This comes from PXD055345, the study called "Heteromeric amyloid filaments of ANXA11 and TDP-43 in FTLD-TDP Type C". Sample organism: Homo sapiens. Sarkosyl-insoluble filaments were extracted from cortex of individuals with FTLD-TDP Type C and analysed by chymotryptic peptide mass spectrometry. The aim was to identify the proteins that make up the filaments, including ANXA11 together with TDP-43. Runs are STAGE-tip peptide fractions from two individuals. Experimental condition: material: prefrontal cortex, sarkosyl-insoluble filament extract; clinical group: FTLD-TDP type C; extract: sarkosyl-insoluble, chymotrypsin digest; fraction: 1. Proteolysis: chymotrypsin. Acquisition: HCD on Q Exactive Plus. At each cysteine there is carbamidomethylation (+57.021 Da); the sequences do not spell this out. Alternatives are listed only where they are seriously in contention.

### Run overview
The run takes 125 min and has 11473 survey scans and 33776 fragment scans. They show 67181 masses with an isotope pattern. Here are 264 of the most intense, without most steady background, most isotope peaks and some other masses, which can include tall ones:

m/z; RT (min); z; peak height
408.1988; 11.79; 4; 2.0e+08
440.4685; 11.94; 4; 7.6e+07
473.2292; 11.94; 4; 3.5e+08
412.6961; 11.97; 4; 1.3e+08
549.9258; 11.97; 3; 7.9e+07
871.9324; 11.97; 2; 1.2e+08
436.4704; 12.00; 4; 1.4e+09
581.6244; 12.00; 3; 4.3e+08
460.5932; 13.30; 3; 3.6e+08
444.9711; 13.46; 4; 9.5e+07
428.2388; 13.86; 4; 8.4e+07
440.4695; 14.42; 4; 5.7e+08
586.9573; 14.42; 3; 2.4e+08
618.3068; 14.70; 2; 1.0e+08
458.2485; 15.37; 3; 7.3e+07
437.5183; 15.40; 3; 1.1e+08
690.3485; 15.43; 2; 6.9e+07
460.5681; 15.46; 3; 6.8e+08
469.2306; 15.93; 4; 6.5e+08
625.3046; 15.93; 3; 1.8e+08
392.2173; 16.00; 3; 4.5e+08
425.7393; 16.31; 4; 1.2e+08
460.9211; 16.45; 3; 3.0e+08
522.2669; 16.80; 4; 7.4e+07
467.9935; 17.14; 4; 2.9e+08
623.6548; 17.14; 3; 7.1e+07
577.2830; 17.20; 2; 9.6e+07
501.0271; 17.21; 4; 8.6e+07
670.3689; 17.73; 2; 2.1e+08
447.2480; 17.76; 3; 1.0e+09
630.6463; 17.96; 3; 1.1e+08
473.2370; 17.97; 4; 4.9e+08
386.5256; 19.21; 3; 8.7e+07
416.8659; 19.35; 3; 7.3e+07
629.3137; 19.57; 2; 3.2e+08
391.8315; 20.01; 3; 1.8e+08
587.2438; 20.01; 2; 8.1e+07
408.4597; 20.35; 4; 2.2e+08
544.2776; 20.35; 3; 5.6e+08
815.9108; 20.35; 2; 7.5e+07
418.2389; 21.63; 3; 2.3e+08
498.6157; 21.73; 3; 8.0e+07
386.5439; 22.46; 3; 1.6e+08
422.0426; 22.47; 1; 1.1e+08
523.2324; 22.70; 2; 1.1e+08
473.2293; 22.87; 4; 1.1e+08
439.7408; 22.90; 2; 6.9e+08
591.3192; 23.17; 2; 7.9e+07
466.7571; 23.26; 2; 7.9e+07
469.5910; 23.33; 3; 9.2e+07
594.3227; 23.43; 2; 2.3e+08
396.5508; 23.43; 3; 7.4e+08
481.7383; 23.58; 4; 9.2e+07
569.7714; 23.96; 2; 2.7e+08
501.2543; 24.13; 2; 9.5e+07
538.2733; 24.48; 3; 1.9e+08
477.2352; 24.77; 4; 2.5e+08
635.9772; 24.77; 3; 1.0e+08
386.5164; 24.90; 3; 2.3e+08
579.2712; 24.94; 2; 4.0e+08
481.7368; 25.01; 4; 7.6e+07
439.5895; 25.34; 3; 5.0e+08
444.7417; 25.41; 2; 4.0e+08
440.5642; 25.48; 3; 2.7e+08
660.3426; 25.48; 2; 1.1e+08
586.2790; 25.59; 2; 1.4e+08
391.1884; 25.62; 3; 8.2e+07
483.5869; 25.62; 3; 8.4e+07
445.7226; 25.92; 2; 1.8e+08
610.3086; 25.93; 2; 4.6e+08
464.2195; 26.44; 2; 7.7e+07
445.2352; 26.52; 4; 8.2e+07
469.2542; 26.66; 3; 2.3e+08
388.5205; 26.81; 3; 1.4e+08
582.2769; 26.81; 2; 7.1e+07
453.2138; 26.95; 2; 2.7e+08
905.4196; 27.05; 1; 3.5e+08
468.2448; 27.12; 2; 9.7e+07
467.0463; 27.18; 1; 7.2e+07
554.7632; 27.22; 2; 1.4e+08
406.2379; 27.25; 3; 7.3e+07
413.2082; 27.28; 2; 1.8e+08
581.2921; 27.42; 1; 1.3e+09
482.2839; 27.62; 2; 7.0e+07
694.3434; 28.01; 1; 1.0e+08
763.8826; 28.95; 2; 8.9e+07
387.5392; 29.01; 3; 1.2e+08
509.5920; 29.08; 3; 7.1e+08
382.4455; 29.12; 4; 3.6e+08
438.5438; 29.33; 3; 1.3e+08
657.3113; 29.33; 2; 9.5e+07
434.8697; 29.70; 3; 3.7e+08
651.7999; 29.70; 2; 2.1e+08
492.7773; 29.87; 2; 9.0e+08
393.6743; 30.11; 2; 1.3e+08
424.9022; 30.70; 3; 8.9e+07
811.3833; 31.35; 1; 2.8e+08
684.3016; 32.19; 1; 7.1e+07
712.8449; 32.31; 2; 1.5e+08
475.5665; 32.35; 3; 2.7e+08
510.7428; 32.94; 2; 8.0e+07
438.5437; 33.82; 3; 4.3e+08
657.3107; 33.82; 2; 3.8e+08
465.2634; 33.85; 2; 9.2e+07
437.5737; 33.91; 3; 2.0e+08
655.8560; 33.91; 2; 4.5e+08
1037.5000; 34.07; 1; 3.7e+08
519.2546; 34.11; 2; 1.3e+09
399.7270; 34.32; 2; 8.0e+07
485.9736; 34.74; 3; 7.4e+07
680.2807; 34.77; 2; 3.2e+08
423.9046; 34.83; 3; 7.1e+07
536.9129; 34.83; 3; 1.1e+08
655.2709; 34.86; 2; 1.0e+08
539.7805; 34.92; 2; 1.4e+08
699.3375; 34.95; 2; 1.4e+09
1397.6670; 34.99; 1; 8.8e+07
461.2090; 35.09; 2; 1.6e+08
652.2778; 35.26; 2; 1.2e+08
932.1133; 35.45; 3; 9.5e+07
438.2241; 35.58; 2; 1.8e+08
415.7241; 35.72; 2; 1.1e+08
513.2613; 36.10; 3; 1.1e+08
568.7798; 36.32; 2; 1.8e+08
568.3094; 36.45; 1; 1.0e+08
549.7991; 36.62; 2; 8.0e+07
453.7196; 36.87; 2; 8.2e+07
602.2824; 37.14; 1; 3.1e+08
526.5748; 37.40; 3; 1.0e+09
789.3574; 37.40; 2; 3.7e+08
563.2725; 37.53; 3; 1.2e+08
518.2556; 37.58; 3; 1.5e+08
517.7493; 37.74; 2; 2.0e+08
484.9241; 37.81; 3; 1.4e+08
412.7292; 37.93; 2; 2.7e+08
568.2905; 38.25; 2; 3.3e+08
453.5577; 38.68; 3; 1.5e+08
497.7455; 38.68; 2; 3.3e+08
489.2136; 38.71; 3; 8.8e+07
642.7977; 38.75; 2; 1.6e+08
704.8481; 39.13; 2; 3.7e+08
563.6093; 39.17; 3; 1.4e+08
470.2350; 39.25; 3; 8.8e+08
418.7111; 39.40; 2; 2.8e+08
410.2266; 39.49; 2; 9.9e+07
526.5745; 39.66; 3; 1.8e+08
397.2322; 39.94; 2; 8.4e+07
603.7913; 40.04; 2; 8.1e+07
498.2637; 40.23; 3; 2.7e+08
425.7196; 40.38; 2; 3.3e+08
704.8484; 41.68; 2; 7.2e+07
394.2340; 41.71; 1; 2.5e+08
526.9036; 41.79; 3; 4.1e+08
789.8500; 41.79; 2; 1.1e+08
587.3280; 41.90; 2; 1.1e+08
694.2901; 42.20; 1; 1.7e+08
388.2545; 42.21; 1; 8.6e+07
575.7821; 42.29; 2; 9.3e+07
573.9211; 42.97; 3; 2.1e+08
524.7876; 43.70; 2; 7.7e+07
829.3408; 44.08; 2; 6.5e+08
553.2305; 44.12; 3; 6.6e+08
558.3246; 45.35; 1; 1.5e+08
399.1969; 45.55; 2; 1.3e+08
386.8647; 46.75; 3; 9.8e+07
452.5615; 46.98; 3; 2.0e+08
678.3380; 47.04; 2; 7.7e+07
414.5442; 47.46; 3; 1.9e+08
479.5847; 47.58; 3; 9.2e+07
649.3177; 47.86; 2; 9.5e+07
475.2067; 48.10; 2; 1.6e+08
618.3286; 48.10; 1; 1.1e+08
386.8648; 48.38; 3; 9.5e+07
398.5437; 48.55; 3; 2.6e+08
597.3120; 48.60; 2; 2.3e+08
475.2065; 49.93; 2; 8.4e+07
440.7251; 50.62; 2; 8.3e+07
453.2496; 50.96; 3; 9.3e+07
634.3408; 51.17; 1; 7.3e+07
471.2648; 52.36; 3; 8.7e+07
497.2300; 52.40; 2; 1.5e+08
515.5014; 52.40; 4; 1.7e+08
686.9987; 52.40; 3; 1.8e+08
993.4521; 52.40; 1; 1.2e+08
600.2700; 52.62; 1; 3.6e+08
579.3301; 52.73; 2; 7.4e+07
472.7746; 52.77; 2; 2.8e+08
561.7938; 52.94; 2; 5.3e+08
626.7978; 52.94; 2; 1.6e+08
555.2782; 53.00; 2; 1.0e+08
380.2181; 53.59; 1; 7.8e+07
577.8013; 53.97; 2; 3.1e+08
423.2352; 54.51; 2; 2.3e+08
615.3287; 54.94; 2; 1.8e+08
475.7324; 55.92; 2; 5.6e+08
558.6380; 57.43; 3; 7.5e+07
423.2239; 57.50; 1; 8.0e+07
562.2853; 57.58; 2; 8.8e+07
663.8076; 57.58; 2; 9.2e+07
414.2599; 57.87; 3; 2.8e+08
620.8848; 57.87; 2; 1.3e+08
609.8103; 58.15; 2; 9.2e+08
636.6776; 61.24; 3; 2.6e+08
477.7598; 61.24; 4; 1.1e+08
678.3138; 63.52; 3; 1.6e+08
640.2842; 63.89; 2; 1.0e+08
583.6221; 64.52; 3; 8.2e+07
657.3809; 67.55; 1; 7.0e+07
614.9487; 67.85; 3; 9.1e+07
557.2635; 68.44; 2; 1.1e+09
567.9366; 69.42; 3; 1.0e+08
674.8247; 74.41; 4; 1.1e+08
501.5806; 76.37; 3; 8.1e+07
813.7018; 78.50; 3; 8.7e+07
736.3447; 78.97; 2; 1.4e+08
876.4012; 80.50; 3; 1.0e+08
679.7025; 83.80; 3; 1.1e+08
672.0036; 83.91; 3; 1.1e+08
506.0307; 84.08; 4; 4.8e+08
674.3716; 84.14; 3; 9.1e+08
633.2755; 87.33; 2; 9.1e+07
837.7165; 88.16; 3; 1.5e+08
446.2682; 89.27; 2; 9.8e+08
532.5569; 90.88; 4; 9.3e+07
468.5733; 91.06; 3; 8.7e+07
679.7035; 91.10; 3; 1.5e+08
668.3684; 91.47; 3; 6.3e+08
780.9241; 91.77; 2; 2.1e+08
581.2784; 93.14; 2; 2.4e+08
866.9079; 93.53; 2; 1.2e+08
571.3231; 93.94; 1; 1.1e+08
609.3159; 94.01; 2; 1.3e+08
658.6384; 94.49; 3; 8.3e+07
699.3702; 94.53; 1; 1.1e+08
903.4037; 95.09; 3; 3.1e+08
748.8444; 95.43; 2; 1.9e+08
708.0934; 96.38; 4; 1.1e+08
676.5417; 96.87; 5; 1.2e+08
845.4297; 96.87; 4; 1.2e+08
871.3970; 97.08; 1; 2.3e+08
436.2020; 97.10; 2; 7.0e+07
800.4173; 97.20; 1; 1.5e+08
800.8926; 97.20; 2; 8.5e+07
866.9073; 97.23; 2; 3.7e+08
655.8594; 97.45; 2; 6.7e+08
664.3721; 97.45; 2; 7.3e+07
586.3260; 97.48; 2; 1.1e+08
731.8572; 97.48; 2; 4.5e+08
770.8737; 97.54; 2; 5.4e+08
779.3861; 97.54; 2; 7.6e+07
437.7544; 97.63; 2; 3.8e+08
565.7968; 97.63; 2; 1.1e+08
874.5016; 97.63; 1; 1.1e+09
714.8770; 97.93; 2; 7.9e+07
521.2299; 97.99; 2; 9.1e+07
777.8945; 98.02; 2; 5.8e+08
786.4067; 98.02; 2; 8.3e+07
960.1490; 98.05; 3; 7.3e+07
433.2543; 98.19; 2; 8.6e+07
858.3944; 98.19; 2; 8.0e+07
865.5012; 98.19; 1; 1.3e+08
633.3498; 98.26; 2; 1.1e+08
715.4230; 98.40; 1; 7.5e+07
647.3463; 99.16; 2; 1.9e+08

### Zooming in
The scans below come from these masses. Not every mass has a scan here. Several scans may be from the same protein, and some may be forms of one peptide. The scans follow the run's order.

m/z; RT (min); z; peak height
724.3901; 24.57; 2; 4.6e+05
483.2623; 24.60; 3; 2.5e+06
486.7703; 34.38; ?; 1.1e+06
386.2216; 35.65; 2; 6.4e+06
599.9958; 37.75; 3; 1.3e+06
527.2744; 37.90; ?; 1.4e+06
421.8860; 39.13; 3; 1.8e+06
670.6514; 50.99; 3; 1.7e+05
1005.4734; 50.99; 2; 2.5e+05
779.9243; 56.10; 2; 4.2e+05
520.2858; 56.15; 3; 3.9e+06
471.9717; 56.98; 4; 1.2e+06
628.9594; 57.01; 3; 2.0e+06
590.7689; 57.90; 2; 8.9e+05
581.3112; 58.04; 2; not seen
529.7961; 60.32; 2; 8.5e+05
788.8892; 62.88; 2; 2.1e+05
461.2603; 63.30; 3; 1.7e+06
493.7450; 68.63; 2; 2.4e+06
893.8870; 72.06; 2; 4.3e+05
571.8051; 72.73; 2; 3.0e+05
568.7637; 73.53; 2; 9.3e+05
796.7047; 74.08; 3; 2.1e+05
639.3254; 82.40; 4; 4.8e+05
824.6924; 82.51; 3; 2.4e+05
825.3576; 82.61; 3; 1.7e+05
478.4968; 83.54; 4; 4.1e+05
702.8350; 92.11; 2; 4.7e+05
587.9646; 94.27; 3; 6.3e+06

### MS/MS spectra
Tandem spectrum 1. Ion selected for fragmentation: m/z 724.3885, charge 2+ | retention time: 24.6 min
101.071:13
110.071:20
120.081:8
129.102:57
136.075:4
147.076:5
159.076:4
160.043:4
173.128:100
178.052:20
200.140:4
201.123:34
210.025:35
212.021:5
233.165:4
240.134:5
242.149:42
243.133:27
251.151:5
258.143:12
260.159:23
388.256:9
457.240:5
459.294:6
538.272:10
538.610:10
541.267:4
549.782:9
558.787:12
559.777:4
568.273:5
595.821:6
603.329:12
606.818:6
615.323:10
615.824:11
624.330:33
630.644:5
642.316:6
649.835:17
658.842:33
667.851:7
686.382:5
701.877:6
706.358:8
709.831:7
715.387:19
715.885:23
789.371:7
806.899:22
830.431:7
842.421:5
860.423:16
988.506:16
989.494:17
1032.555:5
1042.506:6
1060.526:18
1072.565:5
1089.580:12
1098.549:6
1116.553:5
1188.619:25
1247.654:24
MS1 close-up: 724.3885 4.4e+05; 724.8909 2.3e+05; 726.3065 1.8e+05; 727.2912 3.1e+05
Annotation:
- 260.159: y2+
- 388.256: y3+
- 459.294: y4+
- 1032.555: y9+
- 1089.580: y10+
- 595.821: y11++
- 1247.654: y12+
- 624.330: y12++
- 201.123: b2+
- 258.143: b3+
- 989.494: b10+
- 1060.526: b11+
- 1188.619: b12+
- 658.842: b13++
- 242.149: y2-H2O+
- 243.133: y2-NH3+
- 1072.565: y10-NH3+
- 615.323: y12-H2O++
- 615.824: y12-NH3++
- 240.134: b3-H2O+
- 842.421: b9-H2O+
- 1042.506: b11-H2O+
- 649.835: b13-H2O++
- 173.128: a2+
- 715.387: precursor-H2O++
- 715.885: precursor-NH3++
- 159.076: internal GT
- 200.140: internal AK
- 457.240: internal KQEA
- 101.071: imm. Q
Proposed sequence: SIGTGSTKQEAKQL
How sure: 0.99

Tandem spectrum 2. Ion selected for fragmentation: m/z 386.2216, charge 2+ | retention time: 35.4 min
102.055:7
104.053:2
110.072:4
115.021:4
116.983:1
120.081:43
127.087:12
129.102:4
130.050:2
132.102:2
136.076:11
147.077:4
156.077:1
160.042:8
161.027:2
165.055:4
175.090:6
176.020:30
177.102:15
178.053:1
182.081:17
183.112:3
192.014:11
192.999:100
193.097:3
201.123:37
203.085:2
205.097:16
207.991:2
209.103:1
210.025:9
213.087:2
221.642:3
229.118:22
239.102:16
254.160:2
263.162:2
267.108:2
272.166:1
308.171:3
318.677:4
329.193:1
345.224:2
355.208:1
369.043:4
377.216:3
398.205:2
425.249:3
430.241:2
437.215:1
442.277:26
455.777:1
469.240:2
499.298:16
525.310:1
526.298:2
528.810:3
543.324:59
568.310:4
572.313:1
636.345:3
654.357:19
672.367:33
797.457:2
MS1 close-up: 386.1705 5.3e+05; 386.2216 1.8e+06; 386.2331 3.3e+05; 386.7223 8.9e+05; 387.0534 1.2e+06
Annotation:
- 132.102: y1+
- 345.224: y3+
- 442.277: y4+
- 221.642: y4++
- 543.324: y5+
- 272.166: y5++
- 672.367: y6+
- 229.118: b2+
- 425.249: y4-NH3+
- 525.310: y5-H2O+
- 526.298: y5-NH3+
- 263.162: y5-H2O++
- 654.357: y6-H2O+
- 201.123: a2+
- 377.216: precursor-H2O++
- 355.208: internal TPR
- 102.055: imm. E
Proposed sequence: VETPRGL
How sure: 0.95

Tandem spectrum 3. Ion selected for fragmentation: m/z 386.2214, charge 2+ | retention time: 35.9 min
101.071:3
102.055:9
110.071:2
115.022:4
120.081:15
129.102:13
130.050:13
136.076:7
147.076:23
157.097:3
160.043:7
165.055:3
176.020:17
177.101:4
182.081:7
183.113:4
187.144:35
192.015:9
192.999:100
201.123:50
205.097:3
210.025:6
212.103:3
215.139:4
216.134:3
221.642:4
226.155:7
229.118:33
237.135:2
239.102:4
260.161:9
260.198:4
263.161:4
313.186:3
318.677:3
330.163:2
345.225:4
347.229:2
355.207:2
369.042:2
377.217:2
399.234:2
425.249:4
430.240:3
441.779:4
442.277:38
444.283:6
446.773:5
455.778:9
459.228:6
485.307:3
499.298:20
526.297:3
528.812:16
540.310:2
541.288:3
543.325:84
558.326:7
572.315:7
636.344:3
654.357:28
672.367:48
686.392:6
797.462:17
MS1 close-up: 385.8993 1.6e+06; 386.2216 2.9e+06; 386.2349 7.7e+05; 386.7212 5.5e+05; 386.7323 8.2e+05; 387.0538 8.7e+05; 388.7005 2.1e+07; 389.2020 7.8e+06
The same precursor as scan 2. Shared peaks include that scan's b2+, y3+, y4+, y4++, y5+ and y6+.
Annotation:
- 345.225: y3+
- 442.277: y4+
- 221.642: y4++
- 543.325: y5+
- 672.367: y6+
- 229.118: b2+
- 330.163: b3+
- 425.249: y4-NH3+
- 526.297: y5-NH3+
- 263.161: y5-H2O++
- 654.357: y6-H2O+
- 201.123: a2+
- 377.217: precursor-H2O++
- 355.207: internal TPR
- 102.055: imm. E
Proposed sequence: VETPRGL
How sure: 0.98

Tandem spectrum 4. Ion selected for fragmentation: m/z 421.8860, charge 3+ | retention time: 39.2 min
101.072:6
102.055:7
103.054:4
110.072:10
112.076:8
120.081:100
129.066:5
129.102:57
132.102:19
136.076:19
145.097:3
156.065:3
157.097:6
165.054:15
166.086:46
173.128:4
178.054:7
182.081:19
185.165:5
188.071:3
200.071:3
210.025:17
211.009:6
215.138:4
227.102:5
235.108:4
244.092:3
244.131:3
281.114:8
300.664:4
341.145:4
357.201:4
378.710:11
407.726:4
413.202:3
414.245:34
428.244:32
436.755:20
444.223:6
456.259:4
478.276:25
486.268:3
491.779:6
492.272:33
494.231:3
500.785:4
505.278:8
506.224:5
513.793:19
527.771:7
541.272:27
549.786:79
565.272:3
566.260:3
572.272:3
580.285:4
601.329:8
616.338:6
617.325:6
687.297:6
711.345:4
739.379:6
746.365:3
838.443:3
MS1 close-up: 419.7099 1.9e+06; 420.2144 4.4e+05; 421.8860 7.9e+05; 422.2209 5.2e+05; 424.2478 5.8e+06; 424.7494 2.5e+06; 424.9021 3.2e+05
Annotation:
- 166.086: y1+
- 281.114: y2+
- 444.223: b4+
- 300.664: b5++
- 378.710: b7++
- 428.244: b8++
- 492.272: b9++
- 549.786: b10++
- 739.379: b7-NH3+
- 541.272: b10-NH3++
- 145.097: a2+
- 129.102: internal VG-CO
- 157.097: internal VG
- 244.092: internal QD
- 101.072: imm. Q
- 120.081: imm. F
Proposed sequence: TARDRVGVQDF
How sure: 0.99

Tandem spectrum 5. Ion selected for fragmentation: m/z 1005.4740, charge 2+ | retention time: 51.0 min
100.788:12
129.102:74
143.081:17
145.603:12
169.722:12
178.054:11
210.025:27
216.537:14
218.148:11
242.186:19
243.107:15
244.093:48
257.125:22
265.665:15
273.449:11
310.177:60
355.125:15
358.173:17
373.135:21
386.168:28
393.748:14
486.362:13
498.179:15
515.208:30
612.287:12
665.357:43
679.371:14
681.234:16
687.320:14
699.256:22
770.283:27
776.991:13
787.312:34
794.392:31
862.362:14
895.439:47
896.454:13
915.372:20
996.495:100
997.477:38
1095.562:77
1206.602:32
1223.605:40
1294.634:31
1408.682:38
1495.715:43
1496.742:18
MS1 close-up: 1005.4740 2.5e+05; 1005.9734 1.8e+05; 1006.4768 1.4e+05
Annotation:
- 310.177: y2+
- 665.357: y5+
- 794.392: y6+
- 895.439: y7+
- 996.495: y8+
- 1095.562: y9+
- 1223.605: y10+
- 1294.634: y11+
- 1408.682: y12+
- 1495.715: y13+
- 143.081: b2+
- 257.125: b3+
- 386.168: b4+
- 515.208: b5+
- 787.312: b8+
- 915.372: b9+
- 1206.602: y10-NH3+
- 498.179: b5-NH3+
- 699.256: b7-NH3+
- 770.283: b8-NH3+
- 242.186: internal LK
- 243.107: internal NQ
- 244.093: internal NE
- 355.125: internal NEE-H2O
- 373.135: internal NEE
Proposed sequence: AANEESNAQVTTENQLKY
How sure: 0.99

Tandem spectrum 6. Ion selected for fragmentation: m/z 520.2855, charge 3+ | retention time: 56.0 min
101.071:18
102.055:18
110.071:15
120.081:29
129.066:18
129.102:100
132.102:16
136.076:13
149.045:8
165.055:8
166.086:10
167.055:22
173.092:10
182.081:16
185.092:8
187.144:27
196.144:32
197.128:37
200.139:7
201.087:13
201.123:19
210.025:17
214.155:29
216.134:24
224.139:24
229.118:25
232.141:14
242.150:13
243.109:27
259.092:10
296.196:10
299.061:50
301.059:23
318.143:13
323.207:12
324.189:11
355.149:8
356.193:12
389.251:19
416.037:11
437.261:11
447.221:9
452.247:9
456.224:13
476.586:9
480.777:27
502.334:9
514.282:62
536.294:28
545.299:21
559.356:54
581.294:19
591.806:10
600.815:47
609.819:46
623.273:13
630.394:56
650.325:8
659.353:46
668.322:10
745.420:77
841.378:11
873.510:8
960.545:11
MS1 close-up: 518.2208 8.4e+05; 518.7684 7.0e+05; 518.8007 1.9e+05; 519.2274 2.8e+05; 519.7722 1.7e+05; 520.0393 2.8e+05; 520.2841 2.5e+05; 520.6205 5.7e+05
Annotation:
- 132.102: y1+
- 389.251: y3+
- 502.334: y4+
- 559.356: y5+
- 630.394: y6+
- 745.420: y7+
- 873.510: y8+
- 437.261: y8++
- 960.545: y9+
- 480.777: y9++
- 545.299: y10++
- 609.819: y11++
- 659.353: y12++
- 242.150: b2+
- 536.294: y10-H2O++
- 600.815: y11-H2O++
- 224.139: b2-H2O+
- 323.207: b3-H2O+
- 324.189: b3-NH3+
- 452.247: b4-H2O+
- 581.294: b5-H2O+
- 668.322: b6-H2O+
- 456.224: b8-H2O++
- 101.071: a1+
- 214.155: a2+
- 514.282: precursor-H2O+++
- 129.066: internal AG
- 201.123: internal VE-CO
- 216.134: internal SK
- 229.118: internal VE
- 259.092: internal EE
- 102.055: imm. E
Proposed sequence: QLVEESKDAGIRTL
How sure: 0.99

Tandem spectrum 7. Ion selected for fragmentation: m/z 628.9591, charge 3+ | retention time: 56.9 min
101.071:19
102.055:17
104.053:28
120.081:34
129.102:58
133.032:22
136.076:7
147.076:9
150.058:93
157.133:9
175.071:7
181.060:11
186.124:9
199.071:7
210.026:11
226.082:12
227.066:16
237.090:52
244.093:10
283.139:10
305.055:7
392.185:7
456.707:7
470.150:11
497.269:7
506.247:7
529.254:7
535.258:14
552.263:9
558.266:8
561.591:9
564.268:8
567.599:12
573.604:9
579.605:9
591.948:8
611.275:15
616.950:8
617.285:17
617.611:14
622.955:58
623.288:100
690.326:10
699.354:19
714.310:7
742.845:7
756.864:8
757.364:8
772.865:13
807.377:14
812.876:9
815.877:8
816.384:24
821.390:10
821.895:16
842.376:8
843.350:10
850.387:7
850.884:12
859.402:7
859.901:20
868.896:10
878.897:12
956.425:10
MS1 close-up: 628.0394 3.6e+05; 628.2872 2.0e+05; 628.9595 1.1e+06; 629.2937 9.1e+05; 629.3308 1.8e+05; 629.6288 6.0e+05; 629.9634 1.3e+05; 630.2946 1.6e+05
Annotation:
- 150.058: y1+
- 237.090: y2+
- 714.310: y6+
- 843.350: y7+
- 956.425: y8+
- 699.354: y12++
- 756.864: y13++
- 821.390: y14++
- 878.897: y15++
- 244.093: b2+
- 812.876: y14-NH3++
- 226.082: b2-H2O+
- 227.066: b2-NH3+
- 470.150: b4-H2O+
- 392.185: b7-H2O++
- 456.707: b8-NH3++
- 772.865: b13-NH3++
- 815.877: b14-H2O++
- 816.384: b14-NH3++
- 859.402: b15-H2O++
- 859.901: b15-NH3++
- 101.071: a1+
- 622.955: precursor-H2O+++
- 623.288: precursor-NH3+++
- 147.076: internal SS-CO
- 175.071: internal SS
- 186.124: internal GK
- 102.055: imm. E
- 104.053: imm. M
- 120.081: imm. F
- 757.364: y13++ M+1
- 821.895: y14++ M+1
Proposed sequence: QDEDGKKQLEKDFSSM
How sure: 0.99

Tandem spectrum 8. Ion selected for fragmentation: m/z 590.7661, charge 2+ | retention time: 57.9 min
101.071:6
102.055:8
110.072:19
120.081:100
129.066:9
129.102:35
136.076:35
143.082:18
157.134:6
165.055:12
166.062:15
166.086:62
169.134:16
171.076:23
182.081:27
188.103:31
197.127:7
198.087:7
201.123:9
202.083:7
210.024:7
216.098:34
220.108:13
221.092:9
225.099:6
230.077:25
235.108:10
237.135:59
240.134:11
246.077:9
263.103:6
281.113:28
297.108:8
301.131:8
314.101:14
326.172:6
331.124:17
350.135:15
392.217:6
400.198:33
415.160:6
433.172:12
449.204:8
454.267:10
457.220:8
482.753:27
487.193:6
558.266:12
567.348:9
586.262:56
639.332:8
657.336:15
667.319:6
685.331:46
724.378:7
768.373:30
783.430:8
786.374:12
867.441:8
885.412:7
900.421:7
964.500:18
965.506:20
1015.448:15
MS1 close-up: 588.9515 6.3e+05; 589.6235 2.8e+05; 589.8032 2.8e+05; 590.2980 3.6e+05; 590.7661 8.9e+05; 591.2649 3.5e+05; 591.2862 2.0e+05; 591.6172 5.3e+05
Annotation:
- 166.086: y1+
- 281.113: y2+
- 237.135: b2+
- 400.198: b3+
- 457.220: b4+
- 586.262: b5+
- 685.331: b6+
- 786.374: b7+
- 900.421: b8+
- 1015.448: b9+
- 263.103: y2-H2O+
- 667.319: b6-H2O+
- 768.373: b7-H2O+
- 558.266: a5+
- 657.336: a6+
- 188.103: internal TN-CO
- 198.087: internal TN-H2O
- 201.123: internal VT
- 202.083: internal ND-CO
- 216.098: internal TN
- 221.092: internal YG
- 230.077: internal ND
- 301.131: internal HY
- 331.124: internal TND
- 350.135: internal YGE
- 449.204: internal YGEV
- 487.193: internal HYGE
- 102.055: imm. E
- 110.072: imm. H
- 120.081: imm. F
- 136.076: imm. Y
Proposed sequence: VHYGEVTNDF
How sure: 0.99

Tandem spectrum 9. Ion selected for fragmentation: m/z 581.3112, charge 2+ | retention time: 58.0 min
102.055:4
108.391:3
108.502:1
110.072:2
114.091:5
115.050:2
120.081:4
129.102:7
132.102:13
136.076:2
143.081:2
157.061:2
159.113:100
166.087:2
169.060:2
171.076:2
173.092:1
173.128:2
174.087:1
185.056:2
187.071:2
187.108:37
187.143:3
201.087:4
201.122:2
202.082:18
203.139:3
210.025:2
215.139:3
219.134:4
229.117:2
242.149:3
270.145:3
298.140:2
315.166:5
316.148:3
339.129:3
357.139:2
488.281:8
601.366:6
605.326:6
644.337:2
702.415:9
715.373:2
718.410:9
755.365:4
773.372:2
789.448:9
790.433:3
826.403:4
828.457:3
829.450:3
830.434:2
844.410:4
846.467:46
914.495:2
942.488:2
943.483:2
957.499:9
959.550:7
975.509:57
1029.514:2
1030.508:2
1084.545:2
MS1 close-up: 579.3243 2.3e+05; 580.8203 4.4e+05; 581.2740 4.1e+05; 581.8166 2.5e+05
Annotation:
- 132.102: y1+
- 203.139: y2+
- 488.281: y4+
- 601.366: y5+
- 702.415: y6+
- 789.448: y7+
- 846.467: y8+
- 975.509: y9+
- 187.108: b2+
- 316.148: b3+
- 830.434: b8+
- 1030.508: b10+
- 114.091: y1-H2O+
- 828.457: y8-H2O+
- 957.499: y9-H2O+
- 298.140: b3-H2O+
- 159.113: a2+
- 169.060: internal EG-H2O
- 173.092: internal EA-CO
- 187.071: internal EG
- 187.143: internal TL-CO
- 201.087: internal EA
- 201.122: internal VE-CO
- 215.139: internal TL
- 229.117: internal VE
- 102.055: imm. E
Proposed sequence: SVEGSTLREAL
How sure: 0.99

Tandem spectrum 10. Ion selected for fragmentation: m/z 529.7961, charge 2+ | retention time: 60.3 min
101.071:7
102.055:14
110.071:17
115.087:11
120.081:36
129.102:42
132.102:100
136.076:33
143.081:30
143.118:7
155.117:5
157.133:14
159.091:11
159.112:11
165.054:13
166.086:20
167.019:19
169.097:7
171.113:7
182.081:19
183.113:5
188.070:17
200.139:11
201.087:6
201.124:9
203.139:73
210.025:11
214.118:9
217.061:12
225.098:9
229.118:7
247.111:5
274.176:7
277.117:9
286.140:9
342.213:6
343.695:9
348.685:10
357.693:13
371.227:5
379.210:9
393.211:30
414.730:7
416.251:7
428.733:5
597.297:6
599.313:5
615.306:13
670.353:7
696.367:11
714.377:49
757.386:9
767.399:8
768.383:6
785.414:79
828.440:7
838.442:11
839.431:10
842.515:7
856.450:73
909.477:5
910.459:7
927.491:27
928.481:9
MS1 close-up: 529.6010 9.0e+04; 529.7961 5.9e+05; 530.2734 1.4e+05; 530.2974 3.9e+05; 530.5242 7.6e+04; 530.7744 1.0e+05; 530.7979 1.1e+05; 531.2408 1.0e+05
Annotation:
- 132.102: y1+
- 203.139: y2+
- 274.176: y3+
- 342.213: b3+
- 615.306: b6+
- 714.377: b7+
- 357.693: b7++
- 785.414: b8+
- 393.211: b8++
- 856.450: b9+
- 428.733: b9++
- 927.491: b10+
- 597.297: b6-H2O+
- 696.367: b7-H2O+
- 348.685: b7-H2O++
- 767.399: b8-H2O+
- 768.383: b8-NH3+
- 838.442: b9-H2O+
- 839.431: b9-NH3+
- 909.477: b10-H2O+
- 910.459: b10-NH3+
- 115.087: internal AA-CO
- 143.081: internal AA
- 143.118: internal VA-CO
- 171.113: internal VA
- 214.118: internal NV
- 286.140: internal VGE
- 102.055: imm. E
Proposed sequence: KNVGESVAAAL
How sure: 0.98

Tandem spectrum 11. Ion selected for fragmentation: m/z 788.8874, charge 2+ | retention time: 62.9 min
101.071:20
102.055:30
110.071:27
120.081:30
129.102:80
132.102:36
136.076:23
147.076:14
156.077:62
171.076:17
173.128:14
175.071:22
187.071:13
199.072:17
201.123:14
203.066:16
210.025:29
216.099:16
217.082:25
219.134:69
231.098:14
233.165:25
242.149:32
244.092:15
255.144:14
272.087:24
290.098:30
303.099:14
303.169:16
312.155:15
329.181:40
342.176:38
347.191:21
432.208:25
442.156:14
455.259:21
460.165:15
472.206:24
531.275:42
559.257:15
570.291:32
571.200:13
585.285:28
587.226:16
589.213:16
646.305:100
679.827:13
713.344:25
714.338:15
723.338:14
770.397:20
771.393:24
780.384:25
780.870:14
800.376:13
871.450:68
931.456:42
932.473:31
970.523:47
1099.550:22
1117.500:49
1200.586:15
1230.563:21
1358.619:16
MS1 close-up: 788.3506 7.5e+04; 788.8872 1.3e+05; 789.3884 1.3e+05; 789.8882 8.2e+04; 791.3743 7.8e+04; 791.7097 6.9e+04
Annotation:
- 132.102: y1+
- 219.134: y2+
- 347.191: y3+
- 931.456: y9+
- 175.071: b2+
- 303.169: b3+
- 432.208: b4+
- 531.275: b5+
- 646.305: b6+
- 1117.500: b11+
- 559.257: b11++
- 1230.563: b12+
- 1358.619: b13+
- 679.827: b13++
- 723.338: b14++
- 201.123: y2-H2O+
- 329.181: y3-H2O+
- 714.338: b14-H2O++
- 147.076: a2+
- 780.384: precursor-NH3++
- 312.155: internal VDP
- 472.206: internal PSTGE
- 585.285: internal PSTGEL
- 101.071: imm. Q
- 102.055: imm. E
Proposed sequence: SSKEVDPSTGELQSL
How sure: 0.99

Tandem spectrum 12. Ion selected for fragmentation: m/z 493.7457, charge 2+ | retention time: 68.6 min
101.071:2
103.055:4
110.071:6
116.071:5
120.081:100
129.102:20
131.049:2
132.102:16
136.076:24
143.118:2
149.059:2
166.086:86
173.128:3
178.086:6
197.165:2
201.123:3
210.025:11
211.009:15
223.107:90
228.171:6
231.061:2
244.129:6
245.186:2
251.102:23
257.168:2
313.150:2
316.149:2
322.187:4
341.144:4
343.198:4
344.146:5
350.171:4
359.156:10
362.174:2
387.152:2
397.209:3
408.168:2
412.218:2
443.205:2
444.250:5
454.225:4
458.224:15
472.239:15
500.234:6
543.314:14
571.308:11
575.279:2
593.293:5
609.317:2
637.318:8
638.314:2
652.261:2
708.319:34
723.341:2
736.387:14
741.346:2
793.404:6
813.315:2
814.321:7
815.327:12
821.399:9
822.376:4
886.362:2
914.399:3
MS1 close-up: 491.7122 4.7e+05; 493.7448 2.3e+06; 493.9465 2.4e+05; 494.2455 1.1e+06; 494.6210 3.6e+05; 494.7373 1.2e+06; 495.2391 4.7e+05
Annotation:
- 166.086: y1+
- 637.318: y5+
- 736.387: y6+
- 251.102: b2+
- 350.171: b3+
- 593.293: b5+
- 708.319: b6+
- 821.399: b7+
- 575.279: b5-H2O+
- 223.107: a2+
- 793.404: a7+
- 228.171: internal VK
- 231.061: internal DD
- 244.129: internal KD
- 343.198: internal VKD
- 344.146: internal DDI
- 359.156: internal KDD
- 458.224: internal VKDD
- 472.239: internal KDDI
- 120.081: imm. F
- 136.076: imm. Y
Proposed sequence: SYVKDDIF
How sure: 0.99

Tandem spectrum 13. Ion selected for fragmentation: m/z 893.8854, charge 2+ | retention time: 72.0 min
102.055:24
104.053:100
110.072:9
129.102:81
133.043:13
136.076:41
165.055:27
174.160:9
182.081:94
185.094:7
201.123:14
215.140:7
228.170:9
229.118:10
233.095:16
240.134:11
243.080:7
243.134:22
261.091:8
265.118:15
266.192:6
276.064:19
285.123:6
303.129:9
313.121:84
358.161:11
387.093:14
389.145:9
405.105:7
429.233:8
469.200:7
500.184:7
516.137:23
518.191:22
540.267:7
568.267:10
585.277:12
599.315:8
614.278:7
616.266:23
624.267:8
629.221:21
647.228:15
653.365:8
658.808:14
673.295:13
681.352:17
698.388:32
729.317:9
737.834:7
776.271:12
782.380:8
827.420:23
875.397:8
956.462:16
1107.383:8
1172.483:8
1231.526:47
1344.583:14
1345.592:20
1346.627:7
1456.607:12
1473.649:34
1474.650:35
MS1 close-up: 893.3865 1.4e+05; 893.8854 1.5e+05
Annotation:
- 182.081: y1+
- 313.121: y2+
- 228.170: b2+
- 698.388: b6+
- 827.420: b7+
- 956.462: b8+
- 1231.526: b10+
- 616.266: b10++
- 1344.583: b11+
- 1473.649: b12+
- 568.267: b5-NH3+
- 681.352: b6-NH3+
- 1456.607: b12-NH3+
- 201.123: internal DL-CO
- 215.140: internal IE-CO
- 229.118: internal DL
- 233.095: internal EM-CO
- 243.080: internal EM-H2O
- 243.134: internal IE
- 261.091: internal EM
- 276.064: internal CD
- 358.161: internal DLE
- 387.093: internal ECD-H2O
- 389.145: internal CDL
- 405.105: internal ECD
- 518.191: internal ECDL
- 102.055: imm. E
- 104.053: imm. M
- 133.043: imm. C(cam)
- 136.076: imm. Y
- 1345.592: b11+ M+1
- 1474.650: b12+ M+1
Proposed sequence: VKENNIEECDLEMY isolated at M+1
How sure: 0.98

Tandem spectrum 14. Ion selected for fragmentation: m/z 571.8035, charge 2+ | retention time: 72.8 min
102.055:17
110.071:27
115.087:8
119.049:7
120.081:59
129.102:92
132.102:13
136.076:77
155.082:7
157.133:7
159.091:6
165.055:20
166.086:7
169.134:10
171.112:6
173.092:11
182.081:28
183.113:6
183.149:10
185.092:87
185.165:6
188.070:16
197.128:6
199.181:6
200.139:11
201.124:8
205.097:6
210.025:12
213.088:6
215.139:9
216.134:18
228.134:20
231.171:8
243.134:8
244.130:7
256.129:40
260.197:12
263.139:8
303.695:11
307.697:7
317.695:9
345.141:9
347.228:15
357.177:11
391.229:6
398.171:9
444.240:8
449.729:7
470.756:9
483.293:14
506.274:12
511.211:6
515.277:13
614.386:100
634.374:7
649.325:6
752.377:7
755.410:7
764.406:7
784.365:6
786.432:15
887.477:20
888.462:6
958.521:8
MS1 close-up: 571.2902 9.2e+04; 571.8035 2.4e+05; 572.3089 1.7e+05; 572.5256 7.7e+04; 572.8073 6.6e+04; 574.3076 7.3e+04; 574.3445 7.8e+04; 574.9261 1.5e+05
Annotation:
- 132.102: y1+
- 260.197: y2+
- 347.228: y3+
- 614.386: y6+
- 307.697: y6++
- 786.432: y8+
- 887.477: y9+
- 444.240: y9++
- 958.521: y10+
- 515.277: y11++
- 185.092: b2+
- 256.129: b3+
- 357.177: b4+
- 470.756: y10-H2O++
- 506.274: y11-H2O++
- 511.211: b6-H2O+
- 228.134: a3+
- 244.130: internal AAT
- 345.141: internal ATGD
- 483.293: internal PGLSK
Proposed sequence: [+42.0106]-AAATGDPGLSKL
How sure: 0.98

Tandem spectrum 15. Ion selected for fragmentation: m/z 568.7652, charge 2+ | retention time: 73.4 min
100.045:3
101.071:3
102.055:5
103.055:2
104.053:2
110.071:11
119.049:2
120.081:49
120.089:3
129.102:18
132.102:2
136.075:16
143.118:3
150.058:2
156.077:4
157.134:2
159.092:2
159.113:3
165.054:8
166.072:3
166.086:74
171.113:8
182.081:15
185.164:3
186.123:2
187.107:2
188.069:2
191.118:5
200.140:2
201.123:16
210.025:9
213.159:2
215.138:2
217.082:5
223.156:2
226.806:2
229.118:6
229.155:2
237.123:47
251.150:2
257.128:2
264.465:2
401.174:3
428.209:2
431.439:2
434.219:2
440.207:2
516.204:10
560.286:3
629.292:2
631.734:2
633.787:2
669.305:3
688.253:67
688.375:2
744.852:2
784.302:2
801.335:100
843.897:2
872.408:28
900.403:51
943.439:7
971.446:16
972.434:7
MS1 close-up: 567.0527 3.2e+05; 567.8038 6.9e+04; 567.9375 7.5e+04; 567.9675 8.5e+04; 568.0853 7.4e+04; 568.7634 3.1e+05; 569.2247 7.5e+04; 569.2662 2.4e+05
Annotation:
- 166.086: y1+
- 237.123: y2+
- 401.174: b3+
- 516.204: b4+
- 688.253: b6+
- 801.335: b7+
- 900.403: b8+
- 971.446: b9+
- 784.302: b7-NH3+
- 872.408: a8+
- 143.118: internal VA-CO
- 171.113: internal VA
- 185.164: internal LV-CO
- 201.123: internal DL-CO
- 213.159: internal LV
- 229.118: internal DL
- 102.055: imm. E
- 120.081: imm. F
Proposed sequence: RDEDGDLVAF
How sure: 0.99

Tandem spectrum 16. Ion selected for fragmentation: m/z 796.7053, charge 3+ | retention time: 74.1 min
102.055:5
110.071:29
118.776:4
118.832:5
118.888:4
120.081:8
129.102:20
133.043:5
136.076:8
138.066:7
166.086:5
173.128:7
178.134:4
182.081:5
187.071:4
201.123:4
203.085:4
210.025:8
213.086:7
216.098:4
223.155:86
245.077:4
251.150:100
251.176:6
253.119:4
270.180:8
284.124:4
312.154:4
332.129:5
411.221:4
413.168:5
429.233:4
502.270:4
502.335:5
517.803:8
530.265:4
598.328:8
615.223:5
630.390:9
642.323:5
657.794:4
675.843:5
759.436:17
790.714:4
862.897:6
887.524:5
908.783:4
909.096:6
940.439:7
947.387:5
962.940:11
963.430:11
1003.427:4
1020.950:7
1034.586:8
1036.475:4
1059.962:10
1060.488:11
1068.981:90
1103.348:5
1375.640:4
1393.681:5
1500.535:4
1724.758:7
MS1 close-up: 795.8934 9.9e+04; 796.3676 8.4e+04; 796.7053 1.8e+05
Annotation:
- 502.335: y4+
- 630.390: y5+
- 759.436: y6+
- 887.524: y7+
- 1034.586: y8+
- 517.803: y8++
- 1393.681: y11+
- 862.897: y14++
- 962.940: y16++
- 1068.981: y18++
- 251.150: b2+
- 1059.962: y18-H2O++
- 223.155: a2+
- 187.071: internal DA
- 213.086: internal PD
- 245.077: internal DE
- 284.124: internal PDA
- 413.168: internal PDAE
- 615.223: internal PDAESD
- 102.055: imm. E
- 110.071: imm. H
- 120.081: imm. F
Proposed sequence: HLPDAESDEDEDFKEQTRLL isolated at M+1
How sure: 0.90

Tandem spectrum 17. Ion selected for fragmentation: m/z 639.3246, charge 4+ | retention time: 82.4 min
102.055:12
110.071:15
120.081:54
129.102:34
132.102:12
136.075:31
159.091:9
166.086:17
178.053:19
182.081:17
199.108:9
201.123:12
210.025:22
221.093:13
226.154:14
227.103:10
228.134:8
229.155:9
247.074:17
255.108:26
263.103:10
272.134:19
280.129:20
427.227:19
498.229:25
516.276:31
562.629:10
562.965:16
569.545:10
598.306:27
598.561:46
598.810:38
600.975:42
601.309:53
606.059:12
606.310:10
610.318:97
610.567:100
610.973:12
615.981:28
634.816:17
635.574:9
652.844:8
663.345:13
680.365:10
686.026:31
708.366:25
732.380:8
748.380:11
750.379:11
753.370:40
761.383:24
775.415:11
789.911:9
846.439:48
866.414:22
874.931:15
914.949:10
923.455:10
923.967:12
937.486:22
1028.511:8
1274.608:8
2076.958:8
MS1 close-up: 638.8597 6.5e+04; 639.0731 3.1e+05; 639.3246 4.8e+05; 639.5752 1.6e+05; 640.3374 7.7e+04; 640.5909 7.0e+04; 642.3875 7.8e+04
Annotation:
- 182.081: y1+
- 753.370: y6+
- 427.227: y10+++
- 874.931: y14++
- 923.455: y15++
- 615.981: y15+++
- 1028.511: y17++
- 686.026: y17+++
- 761.383: y19+++
- 610.318: y20++++
- 272.134: b2+
- 498.229: b4+
- 708.366: b6+
- 1274.608: b11+
- 562.629: b14+++
- 600.975: b15+++
- 866.414: y14-NH3++
- 914.949: y15-NH3++
- 255.108: b2-NH3+
- 680.365: a6+
- 634.816: precursor-NH3++++
- 102.055: imm. E
- 136.075: imm. Y
- 159.091: imm. W
- 562.965: b14+++ M+1
- 601.309: b15+++ M+1
- 610.567: y20++++ M+1
Proposed sequence: DRPEPLPPGWERRVDNMGRIY isolated at M+1
How sure: 0.90

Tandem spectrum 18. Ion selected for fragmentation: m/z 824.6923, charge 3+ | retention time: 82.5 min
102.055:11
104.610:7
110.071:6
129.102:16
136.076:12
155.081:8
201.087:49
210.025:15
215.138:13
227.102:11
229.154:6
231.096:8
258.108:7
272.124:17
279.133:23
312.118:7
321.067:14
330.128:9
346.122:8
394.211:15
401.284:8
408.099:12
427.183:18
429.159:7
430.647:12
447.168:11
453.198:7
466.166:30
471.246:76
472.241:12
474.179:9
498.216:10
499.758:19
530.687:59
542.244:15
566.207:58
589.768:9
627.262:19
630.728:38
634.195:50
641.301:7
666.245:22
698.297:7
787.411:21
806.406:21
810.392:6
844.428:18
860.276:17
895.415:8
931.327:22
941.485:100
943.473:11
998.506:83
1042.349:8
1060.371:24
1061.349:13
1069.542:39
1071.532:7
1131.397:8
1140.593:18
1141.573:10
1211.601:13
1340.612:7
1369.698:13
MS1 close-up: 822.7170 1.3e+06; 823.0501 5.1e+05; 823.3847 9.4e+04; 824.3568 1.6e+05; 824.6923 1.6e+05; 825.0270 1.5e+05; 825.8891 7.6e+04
Annotation:
- 401.284: y3+
- 787.411: y6+
- 394.211: y6++
- 844.428: y7+
- 941.485: y8+
- 471.246: y8++
- 998.506: y9+
- 499.758: y9++
- 1069.542: y10+
- 1140.593: y11+
- 1211.601: y12+
- 806.406: y16++
- 321.067: b2+
- 408.099: b3+
- 634.195: b5+
- 860.276: b7+
- 931.327: b8+
- 1060.371: b9+
- 1131.397: b10+
- 1042.349: b9-H2O+
- 155.081: internal GP
- 201.087: internal EA
- 227.102: internal PE
- 272.124: internal AEA
- 312.118: internal EAE-H2O
- 330.128: internal EAE
- 427.183: internal EPEA
- 453.198: internal PEPE
- 498.216: internal PEAEA
- 627.262: internal PEAEAE
- 102.055: imm. E
Proposed sequence: CCSPEPEAEAEAAAGPGPCERLL isolated at M+1
How sure: 0.99

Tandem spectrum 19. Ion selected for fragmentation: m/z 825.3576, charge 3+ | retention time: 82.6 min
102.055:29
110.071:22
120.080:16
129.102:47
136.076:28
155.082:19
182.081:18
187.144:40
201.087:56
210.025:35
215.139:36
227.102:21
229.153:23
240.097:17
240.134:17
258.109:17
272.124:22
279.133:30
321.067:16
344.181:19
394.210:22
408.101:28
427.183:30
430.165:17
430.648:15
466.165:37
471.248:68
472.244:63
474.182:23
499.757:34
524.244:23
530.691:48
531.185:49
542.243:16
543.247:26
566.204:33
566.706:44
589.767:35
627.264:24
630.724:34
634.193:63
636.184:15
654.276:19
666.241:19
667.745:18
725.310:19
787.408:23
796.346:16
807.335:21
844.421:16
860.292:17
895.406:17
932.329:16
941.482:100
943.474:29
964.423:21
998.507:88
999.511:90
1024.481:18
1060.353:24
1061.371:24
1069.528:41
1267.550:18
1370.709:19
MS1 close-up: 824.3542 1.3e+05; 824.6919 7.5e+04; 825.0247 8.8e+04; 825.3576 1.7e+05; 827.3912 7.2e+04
Annotation:
- 787.408: y6+
- 394.210: y6++
- 844.421: y7+
- 941.482: y8+
- 471.248: y8++
- 998.507: y9+
- 499.757: y9++
- 1069.528: y10+
- 321.067: b2+
- 408.101: b3+
- 634.193: b5+
- 860.292: b7+
- 1060.353: b9+
- 272.124: internal AEA
- 427.183: internal EPEA
- 102.055: imm. E
- 999.511: y9+ M+1
Proposed sequence: CCSPEPEAEAEAAAGPGPCERLL isolated at M+3
How sure: 0.90

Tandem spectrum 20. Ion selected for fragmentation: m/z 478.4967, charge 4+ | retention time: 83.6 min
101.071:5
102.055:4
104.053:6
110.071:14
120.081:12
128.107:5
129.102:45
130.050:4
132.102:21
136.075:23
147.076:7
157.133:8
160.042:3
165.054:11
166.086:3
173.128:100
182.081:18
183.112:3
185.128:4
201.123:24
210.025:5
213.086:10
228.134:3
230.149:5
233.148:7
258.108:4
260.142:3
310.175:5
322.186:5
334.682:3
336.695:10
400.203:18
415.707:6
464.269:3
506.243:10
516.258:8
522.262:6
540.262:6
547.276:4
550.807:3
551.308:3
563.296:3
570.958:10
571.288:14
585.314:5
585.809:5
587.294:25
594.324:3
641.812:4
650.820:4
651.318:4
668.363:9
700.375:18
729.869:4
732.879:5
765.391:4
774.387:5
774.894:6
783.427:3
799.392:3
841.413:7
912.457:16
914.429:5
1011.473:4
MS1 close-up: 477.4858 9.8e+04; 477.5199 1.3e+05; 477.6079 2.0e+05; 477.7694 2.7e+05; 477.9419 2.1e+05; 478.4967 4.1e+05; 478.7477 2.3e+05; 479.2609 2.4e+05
Annotation:
- 182.081: y1+
- 310.175: y2+
- 540.262: y4+
- 668.363: y5+
- 334.682: y5++
- 799.392: y6+
- 400.203: y6++
- 914.429: y7+
- 1011.473: y8+
- 506.243: y8++
- 547.276: y13+++
- 570.958: y14+++
- 201.123: b2+
- 336.695: b6++
- 147.076: y2-NH3++
- 522.262: y4-H2O+
- 183.112: b2-H2O+
- 173.128: a2+
- 157.133: internal LA-CO
- 185.128: internal LA
- 213.086: internal PD
- 230.149: internal TK
- 260.142: internal MK
- 516.258: internal PRFD
- 102.055: imm. E
- 104.053: imm. M
- 120.081: imm. F
- 136.075: imm. Y
- 571.288: y14+++ M+1
Proposed sequence: SLAPRFDLPDMKETKY
How sure: 0.99

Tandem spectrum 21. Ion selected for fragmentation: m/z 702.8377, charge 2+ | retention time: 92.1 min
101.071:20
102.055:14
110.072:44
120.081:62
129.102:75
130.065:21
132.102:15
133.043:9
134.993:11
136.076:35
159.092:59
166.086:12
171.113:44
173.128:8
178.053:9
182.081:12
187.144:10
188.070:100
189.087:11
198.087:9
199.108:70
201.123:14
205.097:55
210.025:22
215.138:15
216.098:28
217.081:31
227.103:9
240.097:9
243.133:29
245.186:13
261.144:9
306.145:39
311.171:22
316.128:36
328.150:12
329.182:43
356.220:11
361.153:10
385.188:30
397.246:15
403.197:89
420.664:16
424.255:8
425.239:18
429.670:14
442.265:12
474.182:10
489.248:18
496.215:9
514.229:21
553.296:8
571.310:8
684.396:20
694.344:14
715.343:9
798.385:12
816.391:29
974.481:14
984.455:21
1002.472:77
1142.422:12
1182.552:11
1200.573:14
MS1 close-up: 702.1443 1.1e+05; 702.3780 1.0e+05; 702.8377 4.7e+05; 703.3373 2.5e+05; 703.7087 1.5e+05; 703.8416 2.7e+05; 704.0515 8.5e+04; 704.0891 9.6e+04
Annotation:
- 205.097: y1+
- 306.145: y2+
- 403.197: y3+
- 489.248: b4+
- 715.343: b6+
- 816.391: b7+
- 1002.472: b8+
- 1200.573: b10+
- 385.188: y3-H2O+
- 199.108: b2-NH3+
- 798.385: b7-H2O+
- 984.455: b8-H2O+
- 1182.552: b10-H2O+
- 974.481: a8+
- 328.150: internal PET
- 361.153: internal SLC
- 514.229: internal PETW
- 102.055: imm. E
- 133.043: imm. C(cam)
- 159.092: imm. W
Proposed sequence: KSLCPETWPTW
How sure: 0.90

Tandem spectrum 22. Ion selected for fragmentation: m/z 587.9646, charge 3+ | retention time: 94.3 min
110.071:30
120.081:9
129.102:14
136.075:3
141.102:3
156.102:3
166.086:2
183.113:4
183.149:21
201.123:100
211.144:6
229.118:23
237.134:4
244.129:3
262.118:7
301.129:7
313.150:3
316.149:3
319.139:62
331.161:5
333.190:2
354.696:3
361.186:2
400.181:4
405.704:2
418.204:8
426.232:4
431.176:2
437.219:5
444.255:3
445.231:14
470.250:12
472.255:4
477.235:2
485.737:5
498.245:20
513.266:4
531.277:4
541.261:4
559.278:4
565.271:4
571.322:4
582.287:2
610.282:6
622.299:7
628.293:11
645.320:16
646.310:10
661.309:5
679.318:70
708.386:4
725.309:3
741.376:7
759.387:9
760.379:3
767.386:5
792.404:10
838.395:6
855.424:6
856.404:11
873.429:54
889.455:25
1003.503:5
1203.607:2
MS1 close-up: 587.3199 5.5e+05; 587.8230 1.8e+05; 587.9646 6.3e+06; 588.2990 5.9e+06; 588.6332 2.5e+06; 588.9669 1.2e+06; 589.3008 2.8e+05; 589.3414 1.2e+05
Annotation:
- 319.139: y2+
- 418.204: y3+
- 565.271: y4+
- 622.299: y5+
- 679.318: y6+
- 792.404: y7+
- 889.455: y8+
- 445.231: y8++
- 1003.503: y9+
- 1203.607: y11+
- 767.386: y14++
- 229.118: b2+
- 316.149: b3+
- 431.176: b4+
- 559.278: b5+
- 646.310: b6+
- 759.387: b7+
- 873.429: b8+
- 437.219: b8++
- 485.737: b9++
- 301.129: y2-H2O+
- 541.261: b5-H2O+
- 628.293: b6-H2O+
- 741.376: b7-H2O+
- 855.424: b8-H2O+
- 856.404: b8-NH3+
- 477.235: b9-NH3++
- 201.123: a2+
- 531.277: a5+
- 582.287: precursor-NH3+++
- 183.149: internal PL-CO
- 211.144: internal PL
- 237.134: internal VH
- 244.129: internal DK
- 262.118: internal GGF
- 313.150: internal SDK-H2O
- 331.161: internal SDK
- 361.186: internal GGFV
- 472.255: internal PLGGF
- 571.322: internal PLGGFV
- 110.071: imm. H
- 120.081: imm. F
- 136.075: imm. Y
Proposed sequence: DLSDKSINPLGGFVHY
How sure: 0.99

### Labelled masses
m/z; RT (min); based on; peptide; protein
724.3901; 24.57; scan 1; SIGTGSTKQEAKQL; EIF2AK2
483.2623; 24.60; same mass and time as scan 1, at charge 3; SIGTGSTKQEAKQL; EIF2AK2
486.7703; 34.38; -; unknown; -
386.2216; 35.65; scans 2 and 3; VETPRGL; RPL3
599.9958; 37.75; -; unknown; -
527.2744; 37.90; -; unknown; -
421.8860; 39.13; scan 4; TARDRVGVQDF; MYO1C
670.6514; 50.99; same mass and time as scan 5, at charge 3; AANEESNAQVTTENQLKY; MYO1C
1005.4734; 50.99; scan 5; AANEESNAQVTTENQLKY; MYO1C
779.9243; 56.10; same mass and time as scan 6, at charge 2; QLVEESKDAGIRTL; SNAP25
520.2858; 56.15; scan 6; QLVEESKDAGIRTL; SNAP25
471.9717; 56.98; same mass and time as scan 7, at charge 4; QDEDGKKQLEKDFSSM; RPL3
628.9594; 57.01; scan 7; QDEDGKKQLEKDFSSM; RPL3
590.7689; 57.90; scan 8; VHYGEVTNDF; RPL3
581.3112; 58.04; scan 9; SVEGSTLREAL; MYO1C
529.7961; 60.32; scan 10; KNVGESVAAAL; SQSTM1
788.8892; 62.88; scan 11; SSKEVDPSTGELQSL; SQSTM1
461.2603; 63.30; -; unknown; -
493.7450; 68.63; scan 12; SYVKDDIF; SQSTM1
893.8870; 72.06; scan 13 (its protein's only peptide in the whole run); VKENNIEECDLEMY isolated at M+1; ITCH (rests on one peptide)
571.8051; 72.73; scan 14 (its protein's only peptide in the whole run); [+42.0106]-AAATGDPGLSKL; ATG7 (rests on one peptide)
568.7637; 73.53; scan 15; RDEDGDLVAF; SQSTM1
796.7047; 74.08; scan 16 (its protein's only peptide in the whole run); HLPDAESDEDEDFKEQTRLL isolated at M+1; SEPTIN2 (rests on one peptide)
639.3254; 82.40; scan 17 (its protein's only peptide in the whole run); DRPEPLPPGWERRVDNMGRIY isolated at M+1; ITCH (rests on one peptide)
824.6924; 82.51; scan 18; CCSPEPEAEAEAAAGPGPCERLL isolated at M+1; SQSTM1
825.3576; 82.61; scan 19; CCSPEPEAEAEAAAGPGPCERLL isolated at M+3; SQSTM1
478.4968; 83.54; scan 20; SLAPRFDLPDMKETKY; EIF2AK2
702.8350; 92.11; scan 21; KSLCPETWPTW; MYO1C
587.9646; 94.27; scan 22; DLSDKSINPLGGFVHY; RPL3

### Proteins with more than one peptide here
- Scans 1 and 20: 2 peptides of Interferon-induced, double-stranded RNA-activated protein kinase (EIF2AK2, P19525). These scans cover residues 143-156 and 242-257 of its 551 residues.
- Scans 2, 3, 7, 8 and 22: 4 peptides of Large ribosomal subunit protein uL3 (RPL3, P39023). These scans cover residues 93-99, 138-153 and 308-330 of its 403 residues.
- Scans 4, 5, 9 and 21: 4 peptides of Unconventional myosin-Ic (MYO1C, O00159). These scans cover residues 41-51, 320-337, 343-353 and 676-686 of its 1063 residues.
- Scans 10, 11, 12, 15, 18 and 19: 5 peptides of Sequestosome-1 (SQSTM1, Q13501). These scans cover residues 26-48, 68-77, 88-95, 238-248 and 342-356 of its 440 residues.
- Scans 13 and 17: 2 peptides of E3 ubiquitin-protein ligase Itchy homolog (ITCH, Q96J02). These scans cover residues 355-375 and 691-704 of its 903 residues.